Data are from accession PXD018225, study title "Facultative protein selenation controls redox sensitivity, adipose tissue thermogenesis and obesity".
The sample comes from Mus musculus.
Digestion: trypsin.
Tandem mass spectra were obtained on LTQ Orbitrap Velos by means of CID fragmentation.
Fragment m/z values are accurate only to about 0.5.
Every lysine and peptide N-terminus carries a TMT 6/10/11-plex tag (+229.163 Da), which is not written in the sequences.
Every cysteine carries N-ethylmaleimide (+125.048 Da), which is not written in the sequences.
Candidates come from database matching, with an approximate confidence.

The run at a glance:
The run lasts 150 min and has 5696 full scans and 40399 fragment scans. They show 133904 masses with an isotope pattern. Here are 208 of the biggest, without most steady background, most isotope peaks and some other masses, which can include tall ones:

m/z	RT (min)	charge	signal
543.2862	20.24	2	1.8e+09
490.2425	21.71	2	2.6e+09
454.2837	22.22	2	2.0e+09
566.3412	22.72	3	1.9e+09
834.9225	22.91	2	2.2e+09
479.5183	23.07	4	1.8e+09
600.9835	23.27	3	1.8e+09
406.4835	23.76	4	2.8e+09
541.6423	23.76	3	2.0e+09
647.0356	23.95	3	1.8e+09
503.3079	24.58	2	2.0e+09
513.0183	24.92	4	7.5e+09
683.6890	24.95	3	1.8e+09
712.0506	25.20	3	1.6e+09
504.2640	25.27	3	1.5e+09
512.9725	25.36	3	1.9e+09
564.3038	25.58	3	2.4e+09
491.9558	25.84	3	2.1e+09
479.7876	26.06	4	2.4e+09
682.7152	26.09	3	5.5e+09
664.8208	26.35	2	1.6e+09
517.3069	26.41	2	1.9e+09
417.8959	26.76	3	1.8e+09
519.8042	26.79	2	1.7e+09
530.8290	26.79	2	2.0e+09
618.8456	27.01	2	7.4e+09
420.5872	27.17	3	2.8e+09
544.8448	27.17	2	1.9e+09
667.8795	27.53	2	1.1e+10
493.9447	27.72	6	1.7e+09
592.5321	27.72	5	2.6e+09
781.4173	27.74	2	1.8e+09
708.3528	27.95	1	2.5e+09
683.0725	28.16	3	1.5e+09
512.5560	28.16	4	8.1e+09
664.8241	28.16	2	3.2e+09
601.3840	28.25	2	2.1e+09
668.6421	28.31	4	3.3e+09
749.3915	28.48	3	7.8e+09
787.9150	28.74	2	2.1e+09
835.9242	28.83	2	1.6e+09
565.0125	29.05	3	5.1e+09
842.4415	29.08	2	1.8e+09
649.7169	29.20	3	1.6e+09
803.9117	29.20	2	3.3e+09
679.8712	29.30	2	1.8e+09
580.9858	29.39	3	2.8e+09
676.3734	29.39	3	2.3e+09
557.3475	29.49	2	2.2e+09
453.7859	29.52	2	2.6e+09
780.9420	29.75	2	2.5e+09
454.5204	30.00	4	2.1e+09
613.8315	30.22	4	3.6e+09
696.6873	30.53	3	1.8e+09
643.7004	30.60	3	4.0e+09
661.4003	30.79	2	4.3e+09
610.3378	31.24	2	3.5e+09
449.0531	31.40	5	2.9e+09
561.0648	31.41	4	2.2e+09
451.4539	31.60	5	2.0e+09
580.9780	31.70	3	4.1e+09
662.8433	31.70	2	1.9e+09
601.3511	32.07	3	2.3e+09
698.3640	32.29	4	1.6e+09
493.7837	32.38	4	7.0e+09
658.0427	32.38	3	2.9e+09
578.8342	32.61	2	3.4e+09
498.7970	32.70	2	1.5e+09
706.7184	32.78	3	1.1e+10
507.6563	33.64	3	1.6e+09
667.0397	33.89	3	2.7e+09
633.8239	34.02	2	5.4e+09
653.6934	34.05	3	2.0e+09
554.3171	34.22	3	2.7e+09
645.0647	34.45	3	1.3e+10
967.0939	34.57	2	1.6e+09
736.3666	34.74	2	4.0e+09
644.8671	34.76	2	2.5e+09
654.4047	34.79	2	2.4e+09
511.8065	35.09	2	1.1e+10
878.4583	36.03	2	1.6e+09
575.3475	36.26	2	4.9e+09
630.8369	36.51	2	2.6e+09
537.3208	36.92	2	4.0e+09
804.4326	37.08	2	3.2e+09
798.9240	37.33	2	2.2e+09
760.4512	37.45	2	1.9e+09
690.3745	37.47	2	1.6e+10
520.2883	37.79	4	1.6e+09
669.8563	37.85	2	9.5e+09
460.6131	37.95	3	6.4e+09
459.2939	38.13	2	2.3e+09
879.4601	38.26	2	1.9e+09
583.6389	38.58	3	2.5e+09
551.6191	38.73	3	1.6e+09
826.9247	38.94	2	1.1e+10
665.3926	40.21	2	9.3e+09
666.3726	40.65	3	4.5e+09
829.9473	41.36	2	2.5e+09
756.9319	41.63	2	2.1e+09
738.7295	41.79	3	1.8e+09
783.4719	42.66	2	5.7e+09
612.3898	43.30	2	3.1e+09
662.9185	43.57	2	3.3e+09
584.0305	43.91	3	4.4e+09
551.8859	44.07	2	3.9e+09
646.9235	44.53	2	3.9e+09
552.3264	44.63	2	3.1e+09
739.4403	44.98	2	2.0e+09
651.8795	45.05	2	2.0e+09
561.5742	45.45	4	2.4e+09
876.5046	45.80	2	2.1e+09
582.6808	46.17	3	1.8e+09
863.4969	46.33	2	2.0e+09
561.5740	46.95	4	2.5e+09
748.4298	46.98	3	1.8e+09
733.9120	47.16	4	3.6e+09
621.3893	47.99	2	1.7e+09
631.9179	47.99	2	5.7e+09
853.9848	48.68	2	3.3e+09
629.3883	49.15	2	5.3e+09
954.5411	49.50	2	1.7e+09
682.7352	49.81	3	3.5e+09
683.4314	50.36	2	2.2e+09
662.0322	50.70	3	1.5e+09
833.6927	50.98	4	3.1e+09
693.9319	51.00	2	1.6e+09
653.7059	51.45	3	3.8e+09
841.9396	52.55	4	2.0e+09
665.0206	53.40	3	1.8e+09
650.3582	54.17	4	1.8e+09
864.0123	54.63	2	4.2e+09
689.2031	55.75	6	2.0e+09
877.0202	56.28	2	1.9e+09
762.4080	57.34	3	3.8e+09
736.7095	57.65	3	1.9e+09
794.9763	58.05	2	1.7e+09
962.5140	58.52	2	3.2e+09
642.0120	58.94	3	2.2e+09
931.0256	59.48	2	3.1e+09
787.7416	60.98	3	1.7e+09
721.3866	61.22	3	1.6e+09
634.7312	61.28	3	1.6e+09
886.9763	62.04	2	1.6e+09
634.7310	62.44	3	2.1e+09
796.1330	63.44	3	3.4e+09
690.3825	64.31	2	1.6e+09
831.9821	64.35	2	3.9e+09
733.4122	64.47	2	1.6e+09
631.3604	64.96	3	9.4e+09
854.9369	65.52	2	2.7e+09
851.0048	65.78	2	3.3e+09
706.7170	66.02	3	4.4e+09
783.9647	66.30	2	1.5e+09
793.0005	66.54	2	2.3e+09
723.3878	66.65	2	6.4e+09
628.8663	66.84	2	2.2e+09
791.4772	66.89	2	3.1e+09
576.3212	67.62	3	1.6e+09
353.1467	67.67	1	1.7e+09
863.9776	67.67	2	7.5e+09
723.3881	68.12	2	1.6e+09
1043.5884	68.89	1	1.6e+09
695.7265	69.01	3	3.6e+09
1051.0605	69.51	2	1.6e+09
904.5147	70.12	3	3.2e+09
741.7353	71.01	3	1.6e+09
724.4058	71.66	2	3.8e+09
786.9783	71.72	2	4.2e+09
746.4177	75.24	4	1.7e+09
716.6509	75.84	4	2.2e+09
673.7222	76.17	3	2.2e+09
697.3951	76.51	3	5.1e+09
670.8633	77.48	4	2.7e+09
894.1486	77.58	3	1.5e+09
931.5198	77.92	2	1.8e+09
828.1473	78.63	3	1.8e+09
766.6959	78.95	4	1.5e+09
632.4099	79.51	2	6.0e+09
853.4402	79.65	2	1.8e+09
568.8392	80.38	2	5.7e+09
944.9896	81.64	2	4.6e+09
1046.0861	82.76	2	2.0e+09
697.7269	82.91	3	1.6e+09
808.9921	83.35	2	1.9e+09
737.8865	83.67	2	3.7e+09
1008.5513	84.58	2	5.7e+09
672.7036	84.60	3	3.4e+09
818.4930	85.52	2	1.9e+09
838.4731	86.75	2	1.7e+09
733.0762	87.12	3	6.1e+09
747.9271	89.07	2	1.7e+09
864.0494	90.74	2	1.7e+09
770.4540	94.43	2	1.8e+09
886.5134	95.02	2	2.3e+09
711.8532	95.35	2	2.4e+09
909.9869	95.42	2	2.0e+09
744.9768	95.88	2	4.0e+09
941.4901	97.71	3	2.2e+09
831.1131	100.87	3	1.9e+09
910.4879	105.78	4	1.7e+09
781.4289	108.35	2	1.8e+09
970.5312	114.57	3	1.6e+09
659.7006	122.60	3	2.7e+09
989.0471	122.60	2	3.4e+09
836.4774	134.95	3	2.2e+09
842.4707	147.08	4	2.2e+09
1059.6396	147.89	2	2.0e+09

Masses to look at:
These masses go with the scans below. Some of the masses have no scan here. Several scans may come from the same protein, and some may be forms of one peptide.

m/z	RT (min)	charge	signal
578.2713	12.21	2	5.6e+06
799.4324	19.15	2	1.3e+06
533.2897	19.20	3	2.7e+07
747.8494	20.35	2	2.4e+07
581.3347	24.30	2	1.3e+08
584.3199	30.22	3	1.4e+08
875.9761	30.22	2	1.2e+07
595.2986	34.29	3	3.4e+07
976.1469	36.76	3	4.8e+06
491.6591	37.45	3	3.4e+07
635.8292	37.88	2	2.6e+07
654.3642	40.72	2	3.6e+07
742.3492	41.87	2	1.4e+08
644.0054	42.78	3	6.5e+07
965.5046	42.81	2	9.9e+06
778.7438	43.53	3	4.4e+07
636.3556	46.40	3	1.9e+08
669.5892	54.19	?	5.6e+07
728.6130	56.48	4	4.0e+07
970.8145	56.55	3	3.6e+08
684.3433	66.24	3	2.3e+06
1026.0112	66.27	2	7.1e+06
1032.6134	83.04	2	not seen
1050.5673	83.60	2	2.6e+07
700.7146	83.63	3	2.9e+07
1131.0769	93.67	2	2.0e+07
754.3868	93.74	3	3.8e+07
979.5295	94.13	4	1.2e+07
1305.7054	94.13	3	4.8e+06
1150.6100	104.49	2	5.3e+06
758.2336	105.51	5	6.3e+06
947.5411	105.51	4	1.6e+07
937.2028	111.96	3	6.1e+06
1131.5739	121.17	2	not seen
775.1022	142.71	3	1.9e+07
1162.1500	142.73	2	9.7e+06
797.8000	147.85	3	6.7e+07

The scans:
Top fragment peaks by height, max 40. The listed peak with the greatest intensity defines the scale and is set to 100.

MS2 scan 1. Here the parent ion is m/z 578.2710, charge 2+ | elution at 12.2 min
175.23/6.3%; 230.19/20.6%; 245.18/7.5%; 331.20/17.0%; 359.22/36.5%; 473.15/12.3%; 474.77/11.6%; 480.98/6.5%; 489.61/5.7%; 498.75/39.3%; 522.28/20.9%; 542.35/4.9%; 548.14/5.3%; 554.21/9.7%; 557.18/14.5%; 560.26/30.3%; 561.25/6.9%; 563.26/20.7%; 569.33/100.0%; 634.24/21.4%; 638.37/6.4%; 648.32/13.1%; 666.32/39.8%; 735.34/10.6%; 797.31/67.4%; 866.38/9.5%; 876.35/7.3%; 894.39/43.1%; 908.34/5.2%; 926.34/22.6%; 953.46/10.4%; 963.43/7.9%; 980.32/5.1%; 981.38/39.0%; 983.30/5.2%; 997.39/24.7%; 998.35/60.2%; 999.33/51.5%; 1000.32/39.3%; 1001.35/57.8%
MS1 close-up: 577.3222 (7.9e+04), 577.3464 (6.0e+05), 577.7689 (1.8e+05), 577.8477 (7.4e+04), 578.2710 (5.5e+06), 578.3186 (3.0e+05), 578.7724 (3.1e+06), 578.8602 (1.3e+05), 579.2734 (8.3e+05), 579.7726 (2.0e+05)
Identified fragments:
175.23,y1
634.24,y5
797.31,y6
359.22,b1
522.28,b2
666.32,b4
894.39,b5
981.38,b6
245.18,y2-NH3
473.15,y3-NH3
648.32,b4-H2O
876.35,b5-H2O
963.43,b6-H2O
331.20,a1
638.37,a4
866.38,a5
953.46,a6
569.33,prec-H2O^2+
Match: EYGSCSR
Confidence in the match: 99%
Other possibilities: n/a

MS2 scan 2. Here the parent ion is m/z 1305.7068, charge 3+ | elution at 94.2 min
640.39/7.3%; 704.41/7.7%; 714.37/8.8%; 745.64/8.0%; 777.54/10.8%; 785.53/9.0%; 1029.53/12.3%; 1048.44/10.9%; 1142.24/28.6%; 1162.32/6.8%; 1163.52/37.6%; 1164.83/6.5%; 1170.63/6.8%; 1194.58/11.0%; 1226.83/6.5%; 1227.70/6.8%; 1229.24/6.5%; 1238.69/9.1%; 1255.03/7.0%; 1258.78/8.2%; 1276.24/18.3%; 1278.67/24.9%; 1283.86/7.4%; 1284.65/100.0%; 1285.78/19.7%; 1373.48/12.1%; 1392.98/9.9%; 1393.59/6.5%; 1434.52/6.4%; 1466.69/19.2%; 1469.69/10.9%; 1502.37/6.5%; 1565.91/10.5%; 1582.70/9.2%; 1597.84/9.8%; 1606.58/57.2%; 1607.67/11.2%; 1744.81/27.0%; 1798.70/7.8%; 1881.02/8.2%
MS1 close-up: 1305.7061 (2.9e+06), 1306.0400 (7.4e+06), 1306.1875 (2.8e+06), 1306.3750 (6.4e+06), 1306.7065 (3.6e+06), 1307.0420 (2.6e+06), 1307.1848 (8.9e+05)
Identified fragments:
785.53,y5
1170.63,y9
1606.58,y24^2+
704.41,b4
777.54,b10^2+
1048.44,b14^2+
1194.58,b16^2+
1258.78,b17^2+
1373.48,b19^2+
1466.69,b21^2+
1565.91,b23^2+
1744.81,b24^2+
1163.52,b24^3+
1238.69,b26^3+
1276.24,b27^3+
1392.98,b20-H2O^2+
Match: TLM(+15.99)IPGPQLKPWEEYEETQGEAQKPQLA
Confidence in the match: 90%
Other possibilities: n/a

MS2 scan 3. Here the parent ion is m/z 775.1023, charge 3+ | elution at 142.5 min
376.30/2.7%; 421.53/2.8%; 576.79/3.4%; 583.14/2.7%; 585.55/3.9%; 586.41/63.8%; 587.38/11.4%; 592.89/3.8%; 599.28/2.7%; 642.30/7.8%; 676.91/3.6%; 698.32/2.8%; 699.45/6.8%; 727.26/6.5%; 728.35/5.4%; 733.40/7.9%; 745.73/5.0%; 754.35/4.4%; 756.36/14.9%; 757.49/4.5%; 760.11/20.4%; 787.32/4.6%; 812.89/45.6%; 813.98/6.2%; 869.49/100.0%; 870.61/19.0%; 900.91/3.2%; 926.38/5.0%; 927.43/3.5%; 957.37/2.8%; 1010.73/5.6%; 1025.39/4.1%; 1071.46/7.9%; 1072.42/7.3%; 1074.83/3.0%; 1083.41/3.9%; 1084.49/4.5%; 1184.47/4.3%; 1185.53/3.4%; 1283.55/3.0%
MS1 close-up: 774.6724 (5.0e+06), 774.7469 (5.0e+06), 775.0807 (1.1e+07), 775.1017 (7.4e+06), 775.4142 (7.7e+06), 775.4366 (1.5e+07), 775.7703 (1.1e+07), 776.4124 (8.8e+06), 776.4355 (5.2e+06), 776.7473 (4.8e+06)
Identified fragments:
376.30,y1
586.41,y3
699.45,y4
787.32,b4
1283.55,b9
642.30,b9^2+
756.36,b10^2+
812.89,b11^2+
869.49,b12^2+
760.11,y11-H2O^2+
587.38,y3 isotope
Match: CITDPQTGLCLLPLK
Confidence in the match: 90%
Other possibilities: n/a

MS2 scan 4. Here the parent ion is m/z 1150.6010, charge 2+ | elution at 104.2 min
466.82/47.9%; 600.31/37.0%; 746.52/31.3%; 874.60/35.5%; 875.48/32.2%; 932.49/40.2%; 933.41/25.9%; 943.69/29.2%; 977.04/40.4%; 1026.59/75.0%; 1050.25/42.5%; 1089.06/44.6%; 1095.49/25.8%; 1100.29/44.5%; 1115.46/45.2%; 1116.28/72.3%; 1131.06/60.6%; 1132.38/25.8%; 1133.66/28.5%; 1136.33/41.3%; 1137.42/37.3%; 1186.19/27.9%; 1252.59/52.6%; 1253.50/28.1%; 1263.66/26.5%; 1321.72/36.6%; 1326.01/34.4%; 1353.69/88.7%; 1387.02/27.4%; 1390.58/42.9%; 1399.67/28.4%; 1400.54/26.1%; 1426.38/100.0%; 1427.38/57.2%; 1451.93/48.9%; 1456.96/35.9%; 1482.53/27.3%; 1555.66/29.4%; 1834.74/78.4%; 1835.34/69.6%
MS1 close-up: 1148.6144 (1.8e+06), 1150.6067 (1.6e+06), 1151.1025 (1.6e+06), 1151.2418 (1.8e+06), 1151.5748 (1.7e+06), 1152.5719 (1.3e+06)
Identified fragments:
746.52,y5
1555.66,y12
874.60,b5
1132.38,b7
1263.66,b8
1115.46,b7-NH3
Match: SWIEEQ(+0.98)EMGSFLSVAK
Confidence in the match: 35%
Other possibilities: n/a

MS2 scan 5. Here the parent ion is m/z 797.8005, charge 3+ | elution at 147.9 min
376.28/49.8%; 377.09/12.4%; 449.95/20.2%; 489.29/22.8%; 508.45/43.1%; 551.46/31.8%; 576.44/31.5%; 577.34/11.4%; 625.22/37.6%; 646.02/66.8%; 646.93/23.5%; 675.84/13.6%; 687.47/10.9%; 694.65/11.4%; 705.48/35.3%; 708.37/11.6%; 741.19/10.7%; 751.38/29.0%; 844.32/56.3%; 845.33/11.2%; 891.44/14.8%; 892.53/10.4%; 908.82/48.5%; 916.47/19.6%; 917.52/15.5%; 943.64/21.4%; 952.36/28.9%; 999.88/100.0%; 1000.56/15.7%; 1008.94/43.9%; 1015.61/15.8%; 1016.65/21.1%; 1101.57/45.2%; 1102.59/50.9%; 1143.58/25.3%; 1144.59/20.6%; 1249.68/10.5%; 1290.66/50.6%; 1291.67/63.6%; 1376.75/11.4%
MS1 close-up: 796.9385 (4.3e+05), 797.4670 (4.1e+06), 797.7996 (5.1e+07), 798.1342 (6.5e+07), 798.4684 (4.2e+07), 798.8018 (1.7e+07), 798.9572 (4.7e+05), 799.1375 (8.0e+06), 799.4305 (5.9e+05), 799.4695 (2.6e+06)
Identified fragments:
376.28,y1
489.29,y2
576.44,y3
705.48,y4
891.44,y5
1101.57,y7
551.46,y7^2+
625.22,y8^2+
1376.75,y9
916.47,b6
1015.61,b7
508.45,b7^2+
1143.58,b8
1290.66,b9
646.02,b9^2+
694.65,b10^2+
751.38,b11^2+
844.32,b12^2+
908.82,b13^2+
1008.94,b15^2+
377.09,y1 isotope
577.34,y3 isotope
892.53,y5 isotope
1144.59,b8 isotope
Match: EIPFSLVQFPLWESLK
Confidence in the match: 99%
Other possibilities: n/a

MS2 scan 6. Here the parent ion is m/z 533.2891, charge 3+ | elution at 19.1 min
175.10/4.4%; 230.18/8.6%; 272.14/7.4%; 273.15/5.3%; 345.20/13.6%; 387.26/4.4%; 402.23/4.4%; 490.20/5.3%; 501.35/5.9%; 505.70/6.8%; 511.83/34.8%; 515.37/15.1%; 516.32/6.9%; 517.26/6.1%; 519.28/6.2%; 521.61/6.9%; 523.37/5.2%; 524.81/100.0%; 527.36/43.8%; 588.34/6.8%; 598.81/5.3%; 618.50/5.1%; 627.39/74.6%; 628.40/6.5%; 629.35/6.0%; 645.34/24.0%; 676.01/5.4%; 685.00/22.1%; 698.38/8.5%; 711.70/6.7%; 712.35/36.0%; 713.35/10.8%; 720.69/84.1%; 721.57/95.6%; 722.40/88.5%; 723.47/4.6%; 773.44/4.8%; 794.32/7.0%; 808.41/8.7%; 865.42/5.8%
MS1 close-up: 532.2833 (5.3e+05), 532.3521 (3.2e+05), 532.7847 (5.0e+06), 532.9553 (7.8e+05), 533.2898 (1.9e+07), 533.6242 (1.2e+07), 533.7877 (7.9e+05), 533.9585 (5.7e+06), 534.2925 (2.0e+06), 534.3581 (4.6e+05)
Identified fragments:
175.10,y1
505.70,y7^2+
598.81,y8^2+
627.39,y9^2+
345.20,b1
402.23,b2
588.34,b3
645.34,b4
808.41,b5
865.42,b6
712.35,b9^2+
515.37,y2-NH3
773.44,y5-NH3
524.81,b8-H2O^2+
527.36,prec-H2O^3+
516.32,y2-NH3 isotope
Match: DGWGYGSNKR
Confidence in the match: 99%
Other possibilities: n/a

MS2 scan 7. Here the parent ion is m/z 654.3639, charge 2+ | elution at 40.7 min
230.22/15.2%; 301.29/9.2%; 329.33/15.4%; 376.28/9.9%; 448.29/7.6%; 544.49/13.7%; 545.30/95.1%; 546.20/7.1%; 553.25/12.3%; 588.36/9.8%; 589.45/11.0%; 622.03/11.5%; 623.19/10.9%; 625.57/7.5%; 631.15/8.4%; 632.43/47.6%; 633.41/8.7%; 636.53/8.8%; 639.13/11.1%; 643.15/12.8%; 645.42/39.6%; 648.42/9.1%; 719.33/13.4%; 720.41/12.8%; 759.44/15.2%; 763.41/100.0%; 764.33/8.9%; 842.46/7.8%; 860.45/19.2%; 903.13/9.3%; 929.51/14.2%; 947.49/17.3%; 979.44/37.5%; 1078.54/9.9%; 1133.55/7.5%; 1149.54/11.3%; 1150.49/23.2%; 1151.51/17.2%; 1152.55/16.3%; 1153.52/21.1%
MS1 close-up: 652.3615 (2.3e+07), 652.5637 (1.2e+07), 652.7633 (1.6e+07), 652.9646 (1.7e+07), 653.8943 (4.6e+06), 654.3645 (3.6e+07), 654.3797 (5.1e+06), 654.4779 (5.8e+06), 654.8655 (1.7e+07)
Identified fragments:
448.29,y3
763.41,y6
979.44,y8
329.33,b1
545.30,b3
759.44,b5
860.45,b6
947.49,b7
1133.55,b8
842.46,b6-H2O
929.51,b7-H2O
301.29,a1
645.42,prec-H2O^2+
546.20,b3 isotope
764.33,y6 isotope
Match: VTDLTTSWR
Confidence in the match: 99%
Other possibilities: n/a

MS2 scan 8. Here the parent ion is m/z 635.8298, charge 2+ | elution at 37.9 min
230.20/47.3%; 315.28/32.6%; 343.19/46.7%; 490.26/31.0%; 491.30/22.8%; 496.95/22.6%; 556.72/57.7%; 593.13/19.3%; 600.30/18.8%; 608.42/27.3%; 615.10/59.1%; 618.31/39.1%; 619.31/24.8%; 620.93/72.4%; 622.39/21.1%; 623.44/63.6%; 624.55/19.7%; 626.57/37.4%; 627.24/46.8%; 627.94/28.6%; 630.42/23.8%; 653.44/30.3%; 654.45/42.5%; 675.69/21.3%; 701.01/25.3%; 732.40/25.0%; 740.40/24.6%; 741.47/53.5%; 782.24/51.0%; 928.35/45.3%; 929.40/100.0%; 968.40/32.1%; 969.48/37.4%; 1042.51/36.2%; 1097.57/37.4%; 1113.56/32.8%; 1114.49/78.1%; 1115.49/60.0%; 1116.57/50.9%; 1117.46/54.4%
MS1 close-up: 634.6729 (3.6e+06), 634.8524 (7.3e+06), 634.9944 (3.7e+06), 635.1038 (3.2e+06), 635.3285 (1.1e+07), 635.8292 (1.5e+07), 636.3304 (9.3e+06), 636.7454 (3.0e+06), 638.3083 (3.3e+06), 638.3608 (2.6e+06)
Identified fragments:
618.31,y4
928.35,y6
343.19,b1
490.26,b2
653.44,b3
740.40,b4
968.40,b5
315.28,a1
626.57,prec-H2O^2+
Match: LFYSCQR
Confidence in the match: 95%
Other possibilities: n/a

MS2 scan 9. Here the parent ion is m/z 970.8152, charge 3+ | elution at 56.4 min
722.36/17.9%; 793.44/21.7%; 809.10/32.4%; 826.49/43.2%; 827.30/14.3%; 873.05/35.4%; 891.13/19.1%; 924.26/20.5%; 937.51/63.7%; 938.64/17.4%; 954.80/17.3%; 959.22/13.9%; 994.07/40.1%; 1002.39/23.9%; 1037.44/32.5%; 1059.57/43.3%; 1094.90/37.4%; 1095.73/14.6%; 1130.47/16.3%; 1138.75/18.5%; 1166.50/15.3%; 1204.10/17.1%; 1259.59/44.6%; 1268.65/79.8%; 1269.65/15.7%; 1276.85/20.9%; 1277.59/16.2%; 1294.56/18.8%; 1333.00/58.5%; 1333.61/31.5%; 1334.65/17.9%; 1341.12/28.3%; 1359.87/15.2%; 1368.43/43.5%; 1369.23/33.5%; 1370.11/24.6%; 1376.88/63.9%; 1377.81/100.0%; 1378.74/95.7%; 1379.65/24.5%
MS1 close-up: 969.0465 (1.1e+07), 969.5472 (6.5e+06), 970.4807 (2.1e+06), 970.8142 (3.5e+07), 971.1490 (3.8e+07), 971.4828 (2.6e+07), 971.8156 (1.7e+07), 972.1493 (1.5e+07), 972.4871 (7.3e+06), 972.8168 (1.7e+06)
Identified fragments:
722.36,y6
793.44,y7
924.26,y8
1037.44,y9
1166.50,y10
1294.56,y11
826.49,y12^2+
891.13,y13^2+
954.80,y14^2+
1276.85,y19^2+
1002.39,b6
1130.47,b7
1259.59,b8
873.05,b10^2+
937.51,b11^2+
994.07,b12^2+
1059.57,b13^2+
1094.90,b14^2+
1138.75,b15^2+
1268.65,b17^2+
1333.00,b18^2+
1368.43,b19^2+
1359.87,b19-H2O^2+
809.10,b9^2+ or y18^3+
1204.10,b16^2+ or y18-H2O^2+
Match: QQQQMEQEKQELMASMEEAR
Confidence in the match: 99%
Other possibilities: n/a

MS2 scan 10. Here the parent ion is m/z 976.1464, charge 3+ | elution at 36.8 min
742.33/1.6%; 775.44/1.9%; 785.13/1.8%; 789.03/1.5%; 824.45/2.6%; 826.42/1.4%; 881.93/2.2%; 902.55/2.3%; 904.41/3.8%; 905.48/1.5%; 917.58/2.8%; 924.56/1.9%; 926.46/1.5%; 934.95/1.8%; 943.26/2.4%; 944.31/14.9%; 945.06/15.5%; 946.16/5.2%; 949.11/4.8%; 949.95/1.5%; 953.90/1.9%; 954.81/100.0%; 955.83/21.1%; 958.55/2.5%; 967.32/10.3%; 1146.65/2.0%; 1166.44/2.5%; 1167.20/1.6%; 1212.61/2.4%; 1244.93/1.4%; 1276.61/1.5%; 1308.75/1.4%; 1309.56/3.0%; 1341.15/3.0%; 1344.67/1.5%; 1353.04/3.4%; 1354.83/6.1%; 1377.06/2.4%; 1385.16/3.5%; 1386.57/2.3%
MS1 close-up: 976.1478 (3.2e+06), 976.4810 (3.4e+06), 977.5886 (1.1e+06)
Against scan 9, the neutral mass is about 15.99 Da heavier. Shared peaks include scan 9's y10 and y14^2+. Shifted by that mass, divided by the ion's charge: that scan's b18^2+ to 1341.15.
Identified fragments:
1166.44,y10
954.81,y14^2+
1341.15,b18^2+
881.93,y13-H2O^2+
Match: QQQQM(+15.99)EQEKQELMASMEEAR
Confidence in the match: 98%
Other possibilities: n/a

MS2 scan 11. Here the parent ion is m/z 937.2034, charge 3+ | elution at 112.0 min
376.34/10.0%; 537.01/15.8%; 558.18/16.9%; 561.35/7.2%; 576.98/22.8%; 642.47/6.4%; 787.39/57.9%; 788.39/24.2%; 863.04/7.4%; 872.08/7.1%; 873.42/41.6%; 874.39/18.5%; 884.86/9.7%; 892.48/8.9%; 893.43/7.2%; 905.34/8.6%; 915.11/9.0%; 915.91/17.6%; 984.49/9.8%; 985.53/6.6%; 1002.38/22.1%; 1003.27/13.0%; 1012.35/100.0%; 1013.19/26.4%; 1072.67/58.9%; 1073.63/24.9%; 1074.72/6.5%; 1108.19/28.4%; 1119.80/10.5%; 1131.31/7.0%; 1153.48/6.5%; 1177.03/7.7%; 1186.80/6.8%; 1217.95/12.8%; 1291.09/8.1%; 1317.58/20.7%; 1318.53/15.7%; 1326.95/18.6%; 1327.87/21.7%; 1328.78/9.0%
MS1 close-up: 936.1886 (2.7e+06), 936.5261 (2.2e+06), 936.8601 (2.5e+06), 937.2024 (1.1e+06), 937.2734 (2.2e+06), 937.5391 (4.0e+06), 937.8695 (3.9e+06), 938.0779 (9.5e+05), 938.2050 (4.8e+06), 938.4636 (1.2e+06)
Against scan 3, this peptide measures about 486.30 Da heavier. Recurring here: that scan's b4, b9^2+ and y1. Shifted by that mass: that scan's y3 to 1072.67 (y5 here).
Identified fragments:
376.34,y1
1072.67,y5
537.01,y5^2+
1012.35,y13^2+
1177.03,y16^2+
787.39,b4
642.47,b9^2+
1217.95,b16^2+
576.98,b8-H2O^2+
984.49,a6
788.39,b4 isotope
1073.63,y5 isotope
Match: CITDPQTGLCLLPLKEK
Confidence in the match: 99%
Other possibilities: n/a

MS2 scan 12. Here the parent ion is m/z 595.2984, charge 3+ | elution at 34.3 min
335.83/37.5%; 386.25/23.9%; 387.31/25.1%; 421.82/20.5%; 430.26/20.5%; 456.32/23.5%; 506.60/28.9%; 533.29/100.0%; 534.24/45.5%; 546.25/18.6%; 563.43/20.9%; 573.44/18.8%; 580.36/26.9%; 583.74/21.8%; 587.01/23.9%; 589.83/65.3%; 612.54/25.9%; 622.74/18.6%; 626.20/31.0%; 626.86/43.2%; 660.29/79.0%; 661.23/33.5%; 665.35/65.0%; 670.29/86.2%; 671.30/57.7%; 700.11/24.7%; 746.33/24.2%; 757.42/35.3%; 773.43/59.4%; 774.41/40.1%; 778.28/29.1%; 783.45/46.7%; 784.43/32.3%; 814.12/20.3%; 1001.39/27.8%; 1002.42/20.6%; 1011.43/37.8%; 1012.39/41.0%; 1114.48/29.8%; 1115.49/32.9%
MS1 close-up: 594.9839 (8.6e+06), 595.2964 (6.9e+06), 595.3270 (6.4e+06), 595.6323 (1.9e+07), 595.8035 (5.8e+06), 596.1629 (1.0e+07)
Identified fragments:
386.25,y3
533.29,y4
670.29,y5
335.83,y5^2+
783.45,y6
1011.43,y7
506.60,y7^2+
546.25,b3
660.29,b4
773.43,b5
387.31,b5^2+
1001.39,b6
1114.48,b7
626.20,b8^2+
700.11,b9^2+
534.24,y4 isotope
661.23,b4 isotope
1002.42,b6 isotope
Match: DSNNLCLHFNPR
Confidence in the match: 99%
Other possibilities: n/a

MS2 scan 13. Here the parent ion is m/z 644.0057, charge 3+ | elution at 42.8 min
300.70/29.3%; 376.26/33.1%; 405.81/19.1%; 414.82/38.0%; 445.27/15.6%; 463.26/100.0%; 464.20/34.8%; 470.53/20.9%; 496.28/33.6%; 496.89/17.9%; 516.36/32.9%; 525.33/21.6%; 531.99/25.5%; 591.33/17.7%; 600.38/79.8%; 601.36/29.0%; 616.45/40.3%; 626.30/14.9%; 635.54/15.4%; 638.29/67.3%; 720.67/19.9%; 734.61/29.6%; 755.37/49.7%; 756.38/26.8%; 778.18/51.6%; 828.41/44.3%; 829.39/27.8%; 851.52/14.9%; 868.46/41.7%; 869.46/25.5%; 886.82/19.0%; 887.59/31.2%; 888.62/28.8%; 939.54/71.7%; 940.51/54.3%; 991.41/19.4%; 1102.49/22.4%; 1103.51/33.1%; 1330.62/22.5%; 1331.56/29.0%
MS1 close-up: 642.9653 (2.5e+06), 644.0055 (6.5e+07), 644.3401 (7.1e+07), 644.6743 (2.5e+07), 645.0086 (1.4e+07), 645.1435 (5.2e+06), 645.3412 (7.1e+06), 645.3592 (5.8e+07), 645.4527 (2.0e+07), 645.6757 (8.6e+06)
Identified fragments:
376.26,y1
463.26,y2
600.38,y3
300.70,y3^2+
828.41,y4
414.82,y4^2+
991.41,y5
496.28,y5^2+
531.99,y6^2+
755.37,b5
868.46,b6
939.54,b7
470.53,b7^2+
1102.49,b8
1330.62,b9
734.61,b10^2+
778.18,b11^2+
445.27,y2-H2O
638.29,prec-H2O^3+
464.20,y2 isotope
601.36,y3 isotope
756.38,b5 isotope
829.39,y4 isotope
869.46,b6 isotope
940.51,b7 isotope
Match: FYSAGLAYCHSK
Confidence in the match: 99%
Other possibilities: n/a

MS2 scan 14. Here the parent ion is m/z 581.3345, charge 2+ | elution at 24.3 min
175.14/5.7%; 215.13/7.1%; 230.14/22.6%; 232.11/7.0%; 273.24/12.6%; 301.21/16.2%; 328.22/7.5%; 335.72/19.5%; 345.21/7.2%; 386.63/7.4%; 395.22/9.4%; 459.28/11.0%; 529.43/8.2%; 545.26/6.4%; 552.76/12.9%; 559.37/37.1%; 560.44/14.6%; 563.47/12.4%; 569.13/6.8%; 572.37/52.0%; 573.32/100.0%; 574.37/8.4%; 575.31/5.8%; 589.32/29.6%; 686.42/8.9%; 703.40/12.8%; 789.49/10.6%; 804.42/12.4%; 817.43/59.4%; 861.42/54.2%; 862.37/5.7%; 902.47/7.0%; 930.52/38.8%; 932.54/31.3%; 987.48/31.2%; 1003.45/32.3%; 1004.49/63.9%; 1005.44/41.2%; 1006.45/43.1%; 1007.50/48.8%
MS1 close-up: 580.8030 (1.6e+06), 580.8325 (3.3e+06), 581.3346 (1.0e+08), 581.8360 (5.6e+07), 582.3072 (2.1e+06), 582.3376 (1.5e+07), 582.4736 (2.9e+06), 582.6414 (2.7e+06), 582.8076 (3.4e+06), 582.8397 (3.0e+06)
Identified fragments:
175.14,y1
232.11,y2
345.21,y3
589.32,y5
703.40,y6
804.42,y7
861.42,y8
301.21,b1
459.28,b3
573.32,b4
817.43,b6
930.52,b7
987.48,b8
215.13,y2-NH3
328.22,y3-NH3
686.42,y6-NH3
273.24,a1
545.26,a4
902.47,a7
572.37,prec-H2O^2+
574.37,b4 isotope
862.37,y8 isotope
Match: AGTNPFIGR
Confidence in the match: 99%
Other possibilities: n/a

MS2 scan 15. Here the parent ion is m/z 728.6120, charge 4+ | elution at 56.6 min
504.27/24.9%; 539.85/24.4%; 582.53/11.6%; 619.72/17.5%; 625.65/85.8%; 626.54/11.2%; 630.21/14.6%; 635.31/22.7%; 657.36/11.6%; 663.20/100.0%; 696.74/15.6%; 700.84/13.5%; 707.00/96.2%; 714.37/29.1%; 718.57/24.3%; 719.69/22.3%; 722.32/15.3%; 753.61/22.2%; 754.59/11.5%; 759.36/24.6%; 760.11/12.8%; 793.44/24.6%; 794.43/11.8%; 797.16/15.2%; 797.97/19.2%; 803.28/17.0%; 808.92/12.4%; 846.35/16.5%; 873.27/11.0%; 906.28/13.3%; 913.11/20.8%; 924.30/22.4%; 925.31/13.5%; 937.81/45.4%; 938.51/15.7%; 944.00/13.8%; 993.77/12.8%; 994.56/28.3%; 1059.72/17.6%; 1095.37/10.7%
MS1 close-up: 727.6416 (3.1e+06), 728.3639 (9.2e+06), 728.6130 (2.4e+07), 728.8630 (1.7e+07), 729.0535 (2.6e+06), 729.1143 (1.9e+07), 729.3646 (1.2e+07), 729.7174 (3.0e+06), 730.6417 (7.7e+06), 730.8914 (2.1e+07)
Identified fragments:
504.27,y4
635.31,y5
722.32,y6
793.44,y7
924.30,y8
808.92,b9^2+
873.27,b10^2+
937.81,b11^2+
1059.72,b13^2+
1095.37,b14^2+
794.43,y7 isotope
925.31,y8 isotope
Match: QQQQMEQEKQELMASMEEAR isolated at M+1
Confidence in the match: 80%
Other possibilities: n/a

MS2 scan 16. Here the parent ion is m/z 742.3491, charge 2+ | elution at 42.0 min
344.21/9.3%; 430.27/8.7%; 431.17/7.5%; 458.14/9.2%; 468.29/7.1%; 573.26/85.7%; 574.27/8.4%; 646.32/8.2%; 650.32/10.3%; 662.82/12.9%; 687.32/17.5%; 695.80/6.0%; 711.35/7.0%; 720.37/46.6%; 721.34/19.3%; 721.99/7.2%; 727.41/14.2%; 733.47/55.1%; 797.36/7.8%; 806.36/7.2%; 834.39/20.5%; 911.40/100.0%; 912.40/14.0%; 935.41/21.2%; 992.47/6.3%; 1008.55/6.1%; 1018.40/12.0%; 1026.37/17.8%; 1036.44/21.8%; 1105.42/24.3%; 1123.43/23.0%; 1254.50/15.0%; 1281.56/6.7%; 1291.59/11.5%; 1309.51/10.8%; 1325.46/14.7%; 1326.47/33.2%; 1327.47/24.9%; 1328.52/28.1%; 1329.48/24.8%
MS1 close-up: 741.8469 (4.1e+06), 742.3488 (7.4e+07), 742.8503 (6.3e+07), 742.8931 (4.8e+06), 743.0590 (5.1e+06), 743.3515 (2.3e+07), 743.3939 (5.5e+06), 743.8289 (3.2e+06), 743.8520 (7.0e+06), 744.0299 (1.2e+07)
Identified fragments:
650.32,y5
797.36,y6
911.40,y7
1026.37,y8
458.14,b1
573.26,b2
687.32,b3
834.39,b4
935.41,b5
1036.44,b6
1123.43,b7
1309.51,b8
344.21,y2-NH3
1018.40,b6-H2O
1105.42,b7-H2O
1291.59,b8-H2O
806.36,a4
1281.56,a8
430.27,a1 or y3-H2O
733.47,prec-H2O^2+
574.27,b2 isotope
912.40,y7 isotope
Match: CDNFTTSWR
Confidence in the match: 99%
Other possibilities: n/a

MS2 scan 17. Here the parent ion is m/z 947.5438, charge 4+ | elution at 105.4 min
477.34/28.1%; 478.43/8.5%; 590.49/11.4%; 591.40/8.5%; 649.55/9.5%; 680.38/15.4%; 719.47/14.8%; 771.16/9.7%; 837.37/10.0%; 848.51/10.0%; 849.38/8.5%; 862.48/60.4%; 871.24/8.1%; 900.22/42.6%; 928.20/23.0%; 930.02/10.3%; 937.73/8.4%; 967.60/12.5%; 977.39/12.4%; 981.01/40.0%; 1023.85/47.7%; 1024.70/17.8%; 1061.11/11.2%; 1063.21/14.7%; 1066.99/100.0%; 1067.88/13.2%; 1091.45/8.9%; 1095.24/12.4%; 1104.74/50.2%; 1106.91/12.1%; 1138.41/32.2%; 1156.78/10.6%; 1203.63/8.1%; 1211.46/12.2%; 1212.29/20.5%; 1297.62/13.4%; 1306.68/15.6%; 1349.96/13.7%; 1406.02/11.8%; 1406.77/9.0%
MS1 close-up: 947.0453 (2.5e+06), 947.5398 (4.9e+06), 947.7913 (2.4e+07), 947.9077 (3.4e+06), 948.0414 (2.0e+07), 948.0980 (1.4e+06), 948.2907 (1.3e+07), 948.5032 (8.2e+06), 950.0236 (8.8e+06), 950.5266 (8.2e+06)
Identified fragments:
477.34,y2
590.49,y3
719.47,y4
848.51,y5
977.39,y6
1203.63,y8
1297.62,b6
649.55,b6^2+
928.20,b11^2+
1106.91,b12^2+
862.48,b16^3+
900.22,b17^3+
1406.02,b18^2+
937.73,b18^3+
981.01,b19^3+
1023.85,b20^3+
1066.99,b21^3+
1104.74,b22^3+
478.43,y2 isotope
Match: KLQIQCVVEDDKVGTDLLEEEITK
Confidence in the match: 99%
Other possibilities: n/a

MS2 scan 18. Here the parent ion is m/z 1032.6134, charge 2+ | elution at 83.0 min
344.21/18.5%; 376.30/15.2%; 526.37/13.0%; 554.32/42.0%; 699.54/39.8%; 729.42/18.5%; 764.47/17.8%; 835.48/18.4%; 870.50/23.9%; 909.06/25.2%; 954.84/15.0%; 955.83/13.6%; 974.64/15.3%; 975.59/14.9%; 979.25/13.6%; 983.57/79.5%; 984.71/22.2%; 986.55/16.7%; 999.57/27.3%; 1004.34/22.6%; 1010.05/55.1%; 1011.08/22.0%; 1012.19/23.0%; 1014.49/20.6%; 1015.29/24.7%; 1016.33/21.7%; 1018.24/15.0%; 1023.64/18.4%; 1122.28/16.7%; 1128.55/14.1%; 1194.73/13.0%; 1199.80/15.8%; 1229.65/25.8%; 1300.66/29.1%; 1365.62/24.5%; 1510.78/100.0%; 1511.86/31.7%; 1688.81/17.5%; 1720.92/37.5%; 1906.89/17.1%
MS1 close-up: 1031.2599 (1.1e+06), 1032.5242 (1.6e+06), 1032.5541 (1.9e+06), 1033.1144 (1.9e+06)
Identified fragments:
376.30,y1
699.54,y4
870.50,y6
999.57,y7
1128.55,y8
1229.65,y9
1300.66,y10
1510.78,y12
1720.92,y14
344.21,b1
554.32,b3
764.47,b5
835.48,b6
1194.73,b9
1365.62,b11
1688.81,b14
526.37,a3
1023.64,prec-H2O^2+
1511.86,y12 isotope
Match: NPLPLATEEGNPLLK
Confidence in the match: 99%
Other possibilities: n/a

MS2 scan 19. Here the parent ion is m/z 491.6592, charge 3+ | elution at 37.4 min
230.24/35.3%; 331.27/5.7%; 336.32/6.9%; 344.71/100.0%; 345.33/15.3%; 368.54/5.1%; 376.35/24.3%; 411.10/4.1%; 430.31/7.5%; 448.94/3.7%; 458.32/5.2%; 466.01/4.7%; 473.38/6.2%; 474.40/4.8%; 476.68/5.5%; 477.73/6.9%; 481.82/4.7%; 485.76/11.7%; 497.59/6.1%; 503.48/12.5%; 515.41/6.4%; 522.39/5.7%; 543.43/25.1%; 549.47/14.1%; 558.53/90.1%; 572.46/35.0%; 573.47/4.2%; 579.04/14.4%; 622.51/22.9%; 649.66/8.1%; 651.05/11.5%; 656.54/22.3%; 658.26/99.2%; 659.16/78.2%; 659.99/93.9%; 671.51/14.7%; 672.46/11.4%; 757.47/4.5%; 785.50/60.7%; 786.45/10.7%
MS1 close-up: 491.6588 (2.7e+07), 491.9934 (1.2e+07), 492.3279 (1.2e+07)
Identified fragments:
376.35,y1
344.71,y4^2+
230.24,y4^3+
466.01,y6^2+
522.39,y7^2+
579.04,y8^2+
430.31,b2
543.43,b3
656.54,b4
785.50,b5
549.47,b8^2+
572.46,y3-NH3
671.51,y4-NH3
485.76,prec-H2O^3+
573.47,y3-NH3 isotope
786.45,b5 isotope
Match: SLLLEVGRK
Confidence in the match: 99%
Other possibilities: n/a

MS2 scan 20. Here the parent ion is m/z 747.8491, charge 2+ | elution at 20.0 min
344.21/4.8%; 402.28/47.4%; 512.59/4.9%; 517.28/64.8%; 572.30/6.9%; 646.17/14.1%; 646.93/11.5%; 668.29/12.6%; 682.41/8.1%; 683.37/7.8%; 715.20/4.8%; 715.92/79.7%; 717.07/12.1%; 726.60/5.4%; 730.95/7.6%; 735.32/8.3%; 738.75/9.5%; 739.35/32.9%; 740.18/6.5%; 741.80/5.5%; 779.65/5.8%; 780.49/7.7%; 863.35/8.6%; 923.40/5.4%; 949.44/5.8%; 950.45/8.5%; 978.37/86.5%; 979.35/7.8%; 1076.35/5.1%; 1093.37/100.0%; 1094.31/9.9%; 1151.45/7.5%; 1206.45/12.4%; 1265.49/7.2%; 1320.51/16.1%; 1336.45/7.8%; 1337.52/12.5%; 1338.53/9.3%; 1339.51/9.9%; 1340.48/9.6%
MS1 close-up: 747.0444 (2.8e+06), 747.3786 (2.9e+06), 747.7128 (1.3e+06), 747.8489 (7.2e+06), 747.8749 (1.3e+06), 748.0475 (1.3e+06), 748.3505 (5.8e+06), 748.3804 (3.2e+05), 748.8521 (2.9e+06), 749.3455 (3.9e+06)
Identified fragments:
402.28,y3
517.28,y4
923.40,y7
1151.45,y8
344.21,b1
572.30,b2
735.32,b3
863.35,b4
978.37,b5
1093.37,b6
1206.45,b7
1320.51,b8
1076.35,b6-NH3
950.45,a5
738.75,prec-H2O^2+
979.35,b5 isotope
1094.31,b6 isotope
Match: NCYQDDINR
Confidence in the match: 99%
Other possibilities: n/a

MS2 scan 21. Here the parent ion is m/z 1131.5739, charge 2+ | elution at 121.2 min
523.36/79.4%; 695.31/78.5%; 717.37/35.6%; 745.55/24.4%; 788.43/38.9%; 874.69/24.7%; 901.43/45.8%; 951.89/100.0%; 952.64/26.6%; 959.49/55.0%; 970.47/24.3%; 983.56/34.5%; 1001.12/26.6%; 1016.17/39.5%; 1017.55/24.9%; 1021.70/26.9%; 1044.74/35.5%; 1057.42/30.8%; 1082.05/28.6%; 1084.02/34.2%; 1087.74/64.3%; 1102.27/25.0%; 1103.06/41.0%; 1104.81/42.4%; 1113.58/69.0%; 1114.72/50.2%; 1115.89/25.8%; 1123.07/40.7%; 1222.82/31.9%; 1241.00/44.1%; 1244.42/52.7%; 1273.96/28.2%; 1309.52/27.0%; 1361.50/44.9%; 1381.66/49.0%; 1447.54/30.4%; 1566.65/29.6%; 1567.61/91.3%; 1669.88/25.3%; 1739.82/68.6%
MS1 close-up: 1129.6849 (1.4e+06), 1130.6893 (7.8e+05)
Identified fragments:
523.36,y2
695.31,y4
952.64,y7
1361.50,y10
717.37,b4
788.43,b5
901.43,b6
1381.66,b10
1567.61,b12
1739.82,b14
Match: LNMEAIN(+0.98)YMAADGDFK
Confidence in the match: 85%
Other possibilities: n/a

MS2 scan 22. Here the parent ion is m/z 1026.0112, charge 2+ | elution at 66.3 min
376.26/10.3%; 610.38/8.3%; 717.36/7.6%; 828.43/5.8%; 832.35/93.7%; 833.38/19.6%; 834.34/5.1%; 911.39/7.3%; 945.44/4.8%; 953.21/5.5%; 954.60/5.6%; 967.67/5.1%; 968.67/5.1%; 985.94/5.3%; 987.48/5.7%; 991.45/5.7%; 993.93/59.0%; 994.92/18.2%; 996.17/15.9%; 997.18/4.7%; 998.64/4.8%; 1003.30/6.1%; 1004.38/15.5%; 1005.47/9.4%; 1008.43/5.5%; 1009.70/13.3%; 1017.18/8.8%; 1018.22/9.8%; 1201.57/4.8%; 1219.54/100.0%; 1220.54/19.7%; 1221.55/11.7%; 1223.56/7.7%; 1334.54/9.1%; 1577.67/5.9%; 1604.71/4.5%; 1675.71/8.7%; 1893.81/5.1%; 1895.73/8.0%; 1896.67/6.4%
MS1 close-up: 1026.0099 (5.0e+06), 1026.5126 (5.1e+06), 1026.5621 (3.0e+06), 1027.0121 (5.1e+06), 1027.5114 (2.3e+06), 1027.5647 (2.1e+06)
Identified fragments:
376.26,y1
610.38,y3
828.43,y5
991.45,y6
1219.54,y8
1334.54,y9
1577.67,y11
717.36,b4
832.35,b5
1223.56,b8
1604.71,b11
1675.71,b12
1201.57,y8-H2O
911.39,b6-H2O
1017.18,prec-H2O^2+
833.38,b5 isotope
1220.54,y8 isotope
Match: LMNEDPMYSMYAK
Confidence in the match: 99%
Other possibilities: n/a

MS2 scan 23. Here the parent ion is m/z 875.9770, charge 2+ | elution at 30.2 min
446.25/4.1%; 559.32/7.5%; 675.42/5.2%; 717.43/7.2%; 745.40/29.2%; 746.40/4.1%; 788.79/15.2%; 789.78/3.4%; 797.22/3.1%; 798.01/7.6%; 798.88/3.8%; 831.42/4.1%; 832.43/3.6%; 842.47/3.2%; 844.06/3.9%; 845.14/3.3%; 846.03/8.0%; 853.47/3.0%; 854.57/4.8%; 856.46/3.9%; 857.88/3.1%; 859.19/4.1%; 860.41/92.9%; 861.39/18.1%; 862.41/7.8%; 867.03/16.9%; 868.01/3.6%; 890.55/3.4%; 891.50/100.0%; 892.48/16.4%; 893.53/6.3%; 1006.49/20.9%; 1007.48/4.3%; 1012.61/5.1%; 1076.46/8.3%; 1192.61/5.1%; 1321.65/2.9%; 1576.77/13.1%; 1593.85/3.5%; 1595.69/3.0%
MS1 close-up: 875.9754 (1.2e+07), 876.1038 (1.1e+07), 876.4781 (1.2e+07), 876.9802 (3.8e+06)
Identified fragments:
891.50,y5
446.25,y5^2+
1006.49,y6
1192.61,y8
1321.65,y9
559.32,b3
745.40,b5
860.41,b6
1576.77,b10
788.79,b10^2+
842.47,b6-H2O
717.43,a5
1076.46,a8
867.03,prec-H2O^2+
746.40,b5 isotope
861.39,b6 isotope
892.48,y5 isotope
1007.48,y6 isotope
Match: SIEADDPFKDR
Confidence in the match: 99%
Other possibilities: n/a

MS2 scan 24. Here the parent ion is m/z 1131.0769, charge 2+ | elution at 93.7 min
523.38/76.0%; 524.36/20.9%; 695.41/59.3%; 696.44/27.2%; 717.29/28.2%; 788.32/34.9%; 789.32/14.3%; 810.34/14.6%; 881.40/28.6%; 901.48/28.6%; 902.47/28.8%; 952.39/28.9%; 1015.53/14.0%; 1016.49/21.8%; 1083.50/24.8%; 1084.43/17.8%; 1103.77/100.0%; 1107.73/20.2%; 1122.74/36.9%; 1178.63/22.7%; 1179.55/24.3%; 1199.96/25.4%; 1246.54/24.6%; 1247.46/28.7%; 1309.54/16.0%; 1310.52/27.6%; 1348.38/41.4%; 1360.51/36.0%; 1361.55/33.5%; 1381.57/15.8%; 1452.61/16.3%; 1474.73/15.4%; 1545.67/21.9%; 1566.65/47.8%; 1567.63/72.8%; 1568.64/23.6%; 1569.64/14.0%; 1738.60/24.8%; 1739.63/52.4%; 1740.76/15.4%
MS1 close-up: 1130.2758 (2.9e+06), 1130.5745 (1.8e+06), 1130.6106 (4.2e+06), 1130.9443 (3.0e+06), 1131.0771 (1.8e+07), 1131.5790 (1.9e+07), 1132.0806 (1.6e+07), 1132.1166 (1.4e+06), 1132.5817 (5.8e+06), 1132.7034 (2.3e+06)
Compared with scan 21, the neutral mass is about 0.99 Da lighter. The peaks in common include that scan's b4, b5, b6, y2, y4 and y7.
Identified fragments:
523.38,y2
695.41,y4
810.34,y5
881.40,y6
952.39,y7
1083.50,y8
1246.54,y9
1360.51,y10
717.29,b4
788.32,b5
901.48,b6
1015.53,b7
1178.63,b8
1309.54,b9
1566.65,b12
1738.60,b14
524.36,y2 isotope
696.44,y4 isotope
789.32,b5 isotope
1084.43,y8 isotope
1361.55,y10 isotope
Match: LNMEAINYMAADGDFK
Confidence in the match: 99%
Other possibilities: n/a

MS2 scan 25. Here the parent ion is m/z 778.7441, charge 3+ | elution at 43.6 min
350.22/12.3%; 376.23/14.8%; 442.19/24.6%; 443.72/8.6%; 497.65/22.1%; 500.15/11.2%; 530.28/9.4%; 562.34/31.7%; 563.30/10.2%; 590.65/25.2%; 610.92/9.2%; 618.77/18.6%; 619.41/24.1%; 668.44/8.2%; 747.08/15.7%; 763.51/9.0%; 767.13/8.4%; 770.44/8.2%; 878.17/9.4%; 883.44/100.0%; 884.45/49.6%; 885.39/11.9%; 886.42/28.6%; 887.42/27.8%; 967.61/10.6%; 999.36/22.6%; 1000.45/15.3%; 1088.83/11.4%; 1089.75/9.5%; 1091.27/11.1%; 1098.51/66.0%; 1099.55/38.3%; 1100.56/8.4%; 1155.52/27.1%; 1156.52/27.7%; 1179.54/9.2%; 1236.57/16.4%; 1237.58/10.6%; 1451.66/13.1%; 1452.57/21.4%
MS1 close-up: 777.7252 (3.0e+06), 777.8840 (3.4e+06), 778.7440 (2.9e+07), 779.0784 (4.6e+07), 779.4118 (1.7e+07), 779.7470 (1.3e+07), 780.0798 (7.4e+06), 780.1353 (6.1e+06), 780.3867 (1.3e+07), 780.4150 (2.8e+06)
Identified fragments:
376.23,y1
562.34,y2
350.22,y3^2+
883.44,y5
442.19,y5^2+
1179.54,y8
590.65,y8^2+
1236.57,y9
618.77,y9^2+
668.44,y10^2+
530.28,b3
886.42,b5
443.72,b5^2+
999.36,b6
1098.51,b7
1155.52,b8
1451.66,b11
563.30,y2 isotope
884.45,y5 isotope
1000.45,b6 isotope
1099.55,b7 isotope
1237.58,y9 isotope
Match: GDQCQLVGPAQPSHWK
Confidence in the match: 99%
Other possibilities: n/a

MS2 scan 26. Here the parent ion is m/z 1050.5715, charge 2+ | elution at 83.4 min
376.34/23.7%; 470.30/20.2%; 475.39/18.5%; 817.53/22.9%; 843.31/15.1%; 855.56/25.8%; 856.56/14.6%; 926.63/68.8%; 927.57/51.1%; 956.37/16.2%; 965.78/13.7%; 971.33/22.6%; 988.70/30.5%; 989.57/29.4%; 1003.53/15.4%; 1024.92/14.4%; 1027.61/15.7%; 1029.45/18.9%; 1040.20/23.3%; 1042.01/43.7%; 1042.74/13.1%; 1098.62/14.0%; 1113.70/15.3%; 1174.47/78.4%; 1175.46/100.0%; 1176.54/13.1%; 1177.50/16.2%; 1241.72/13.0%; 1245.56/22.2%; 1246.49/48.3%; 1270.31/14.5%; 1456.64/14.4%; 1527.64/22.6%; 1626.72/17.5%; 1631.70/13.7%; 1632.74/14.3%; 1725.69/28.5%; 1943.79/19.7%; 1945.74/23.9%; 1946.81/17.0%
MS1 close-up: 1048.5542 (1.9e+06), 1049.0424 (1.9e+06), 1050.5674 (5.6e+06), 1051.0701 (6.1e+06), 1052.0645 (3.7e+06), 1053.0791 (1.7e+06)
Identified fragments:
376.34,y1
475.39,y2
855.56,y6
926.63,y7
1241.72,y10
988.70,b5
1174.47,b7
1245.56,b8
971.33,b5-NH3
1042.01,prec-H2O^2+
856.56,y6 isotope
927.57,y7 isotope
Match: CQWSEADAPLAVVK
Confidence in the match: 99%
Other possibilities: n/a

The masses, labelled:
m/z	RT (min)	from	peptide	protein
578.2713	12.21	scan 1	EYGSCSR	Plec
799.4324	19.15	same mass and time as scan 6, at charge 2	DGWGYGSNKR	Safb
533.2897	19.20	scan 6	DGWGYGSNKR	Safb
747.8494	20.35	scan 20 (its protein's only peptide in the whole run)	NCYQDDINR	Usp8 (rests on one peptide)
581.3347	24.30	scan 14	AGTNPFIGR	Smoc1
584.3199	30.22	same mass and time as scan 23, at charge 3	SIEADDPFKDR	Smoc1
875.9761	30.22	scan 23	SIEADDPFKDR	Smoc1
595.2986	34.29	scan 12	DSNNLCLHFNPR	Lgals1
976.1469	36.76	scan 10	QQQQM(+15.99)EQEKQELMASMEEAR	Plec
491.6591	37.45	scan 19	SLLLEVGRK	Slc25a26
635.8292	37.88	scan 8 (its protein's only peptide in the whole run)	LFYSCQR	Smg1 (rests on one peptide)
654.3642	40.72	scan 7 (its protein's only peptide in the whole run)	VTDLTTSWR	Mical2 (rests on one peptide)
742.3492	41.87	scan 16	CDNFTTSWR	Plec
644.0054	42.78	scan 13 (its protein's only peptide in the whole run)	FYSAGLAYCHSK	Rdh11 (rests on one peptide)
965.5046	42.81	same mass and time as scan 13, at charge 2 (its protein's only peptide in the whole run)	FYSAGLAYCHSK	Rdh11 (rests on one peptide)
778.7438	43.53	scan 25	GDQCQLVGPAQPSHWK	Plec
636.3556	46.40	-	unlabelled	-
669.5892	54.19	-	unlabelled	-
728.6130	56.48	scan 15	QQQQMEQEKQELMASMEEAR isolated at M+1 (uncertain)	Plec, if the peptide is right
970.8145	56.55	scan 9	QQQQMEQEKQELMASMEEAR	Plec
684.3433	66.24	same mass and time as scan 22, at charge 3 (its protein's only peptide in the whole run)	LMNEDPMYSMYAK	Stam (rests on one peptide)
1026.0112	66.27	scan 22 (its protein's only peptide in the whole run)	LMNEDPMYSMYAK	Stam (rests on one peptide)
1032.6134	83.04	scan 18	NPLPLATEEGNPLLK	Slc1a5
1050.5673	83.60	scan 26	CQWSEADAPLAVVK	Safb (or a close relative)
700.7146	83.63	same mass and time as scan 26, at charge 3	CQWSEADAPLAVVK	Safb (or a close relative)
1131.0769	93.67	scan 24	LNMEAINYMAADGDFK	Lgals1
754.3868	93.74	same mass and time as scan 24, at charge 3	LNMEAINYMAADGDFK	Lgals1
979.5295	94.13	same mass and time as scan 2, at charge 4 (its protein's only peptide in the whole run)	TLM(+15.99)IPGPQLKPWEEYEETQGEAQKPQLA	Mrpl45 (rests on one peptide)
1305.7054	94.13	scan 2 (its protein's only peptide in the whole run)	TLM(+15.99)IPGPQLKPWEEYEETQGEAQKPQLA	Mrpl45 (rests on one peptide)
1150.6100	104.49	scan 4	SWIEEQ(+0.98)EMGSFLSVAK (only a guess)	Lap3, if the peptide is right
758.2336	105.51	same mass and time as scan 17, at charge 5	KLQIQCVVEDDKVGTDLLEEEITK	Eef1d
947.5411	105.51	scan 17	KLQIQCVVEDDKVGTDLLEEEITK	Eef1d
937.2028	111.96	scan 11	CITDPQTGLCLLPLKEK	Plec
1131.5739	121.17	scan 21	LNMEAIN(+0.98)YMAADGDFK	Lgals1
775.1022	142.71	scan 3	CITDPQTGLCLLPLK	Plec
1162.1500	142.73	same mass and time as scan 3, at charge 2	CITDPQTGLCLLPLK	Plec
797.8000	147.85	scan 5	EIPFSLVQFPLWESLK	Slc25a26

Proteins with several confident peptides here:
- Scans 1, 3, 9, 10, 11, 16 and 25: 6 peptides of Plectin (Plec, Q9QXS1). These scans cover residues 328-336, 970-985, 1102-1108, 2682-2701 and 4252-4268 of its 4691 residues. Scan 15 may belong here too.
- Scans 5 and 19: 2 peptides of Mitochondrial S-adenosylmethionine carrier protein (Slc25a26, Q5U680). These scans cover residues 151-166 and 264-272 of its 274 residues.
- Scans 6 and 26: 2 peptides of Scaffold attachment factor B1 (Safb, D3YXK2). These scans cover residues 303-316 and 818-827 of its 937 residues. 1 of the peptides could also come from a close relative.
- Scans 12, 21 and 24: 2 peptides of Galectin-1 (Lgals1, P16045). These scans cover residues 38-49 and 113-128 of its 135 residues.
- Scans 14 and 23: 2 peptides of SPARC related modular calcium binding 1 (Smoc1, A0A0R4J1E4). These scans cover residues 310-320 and 453-461 of its 463 residues.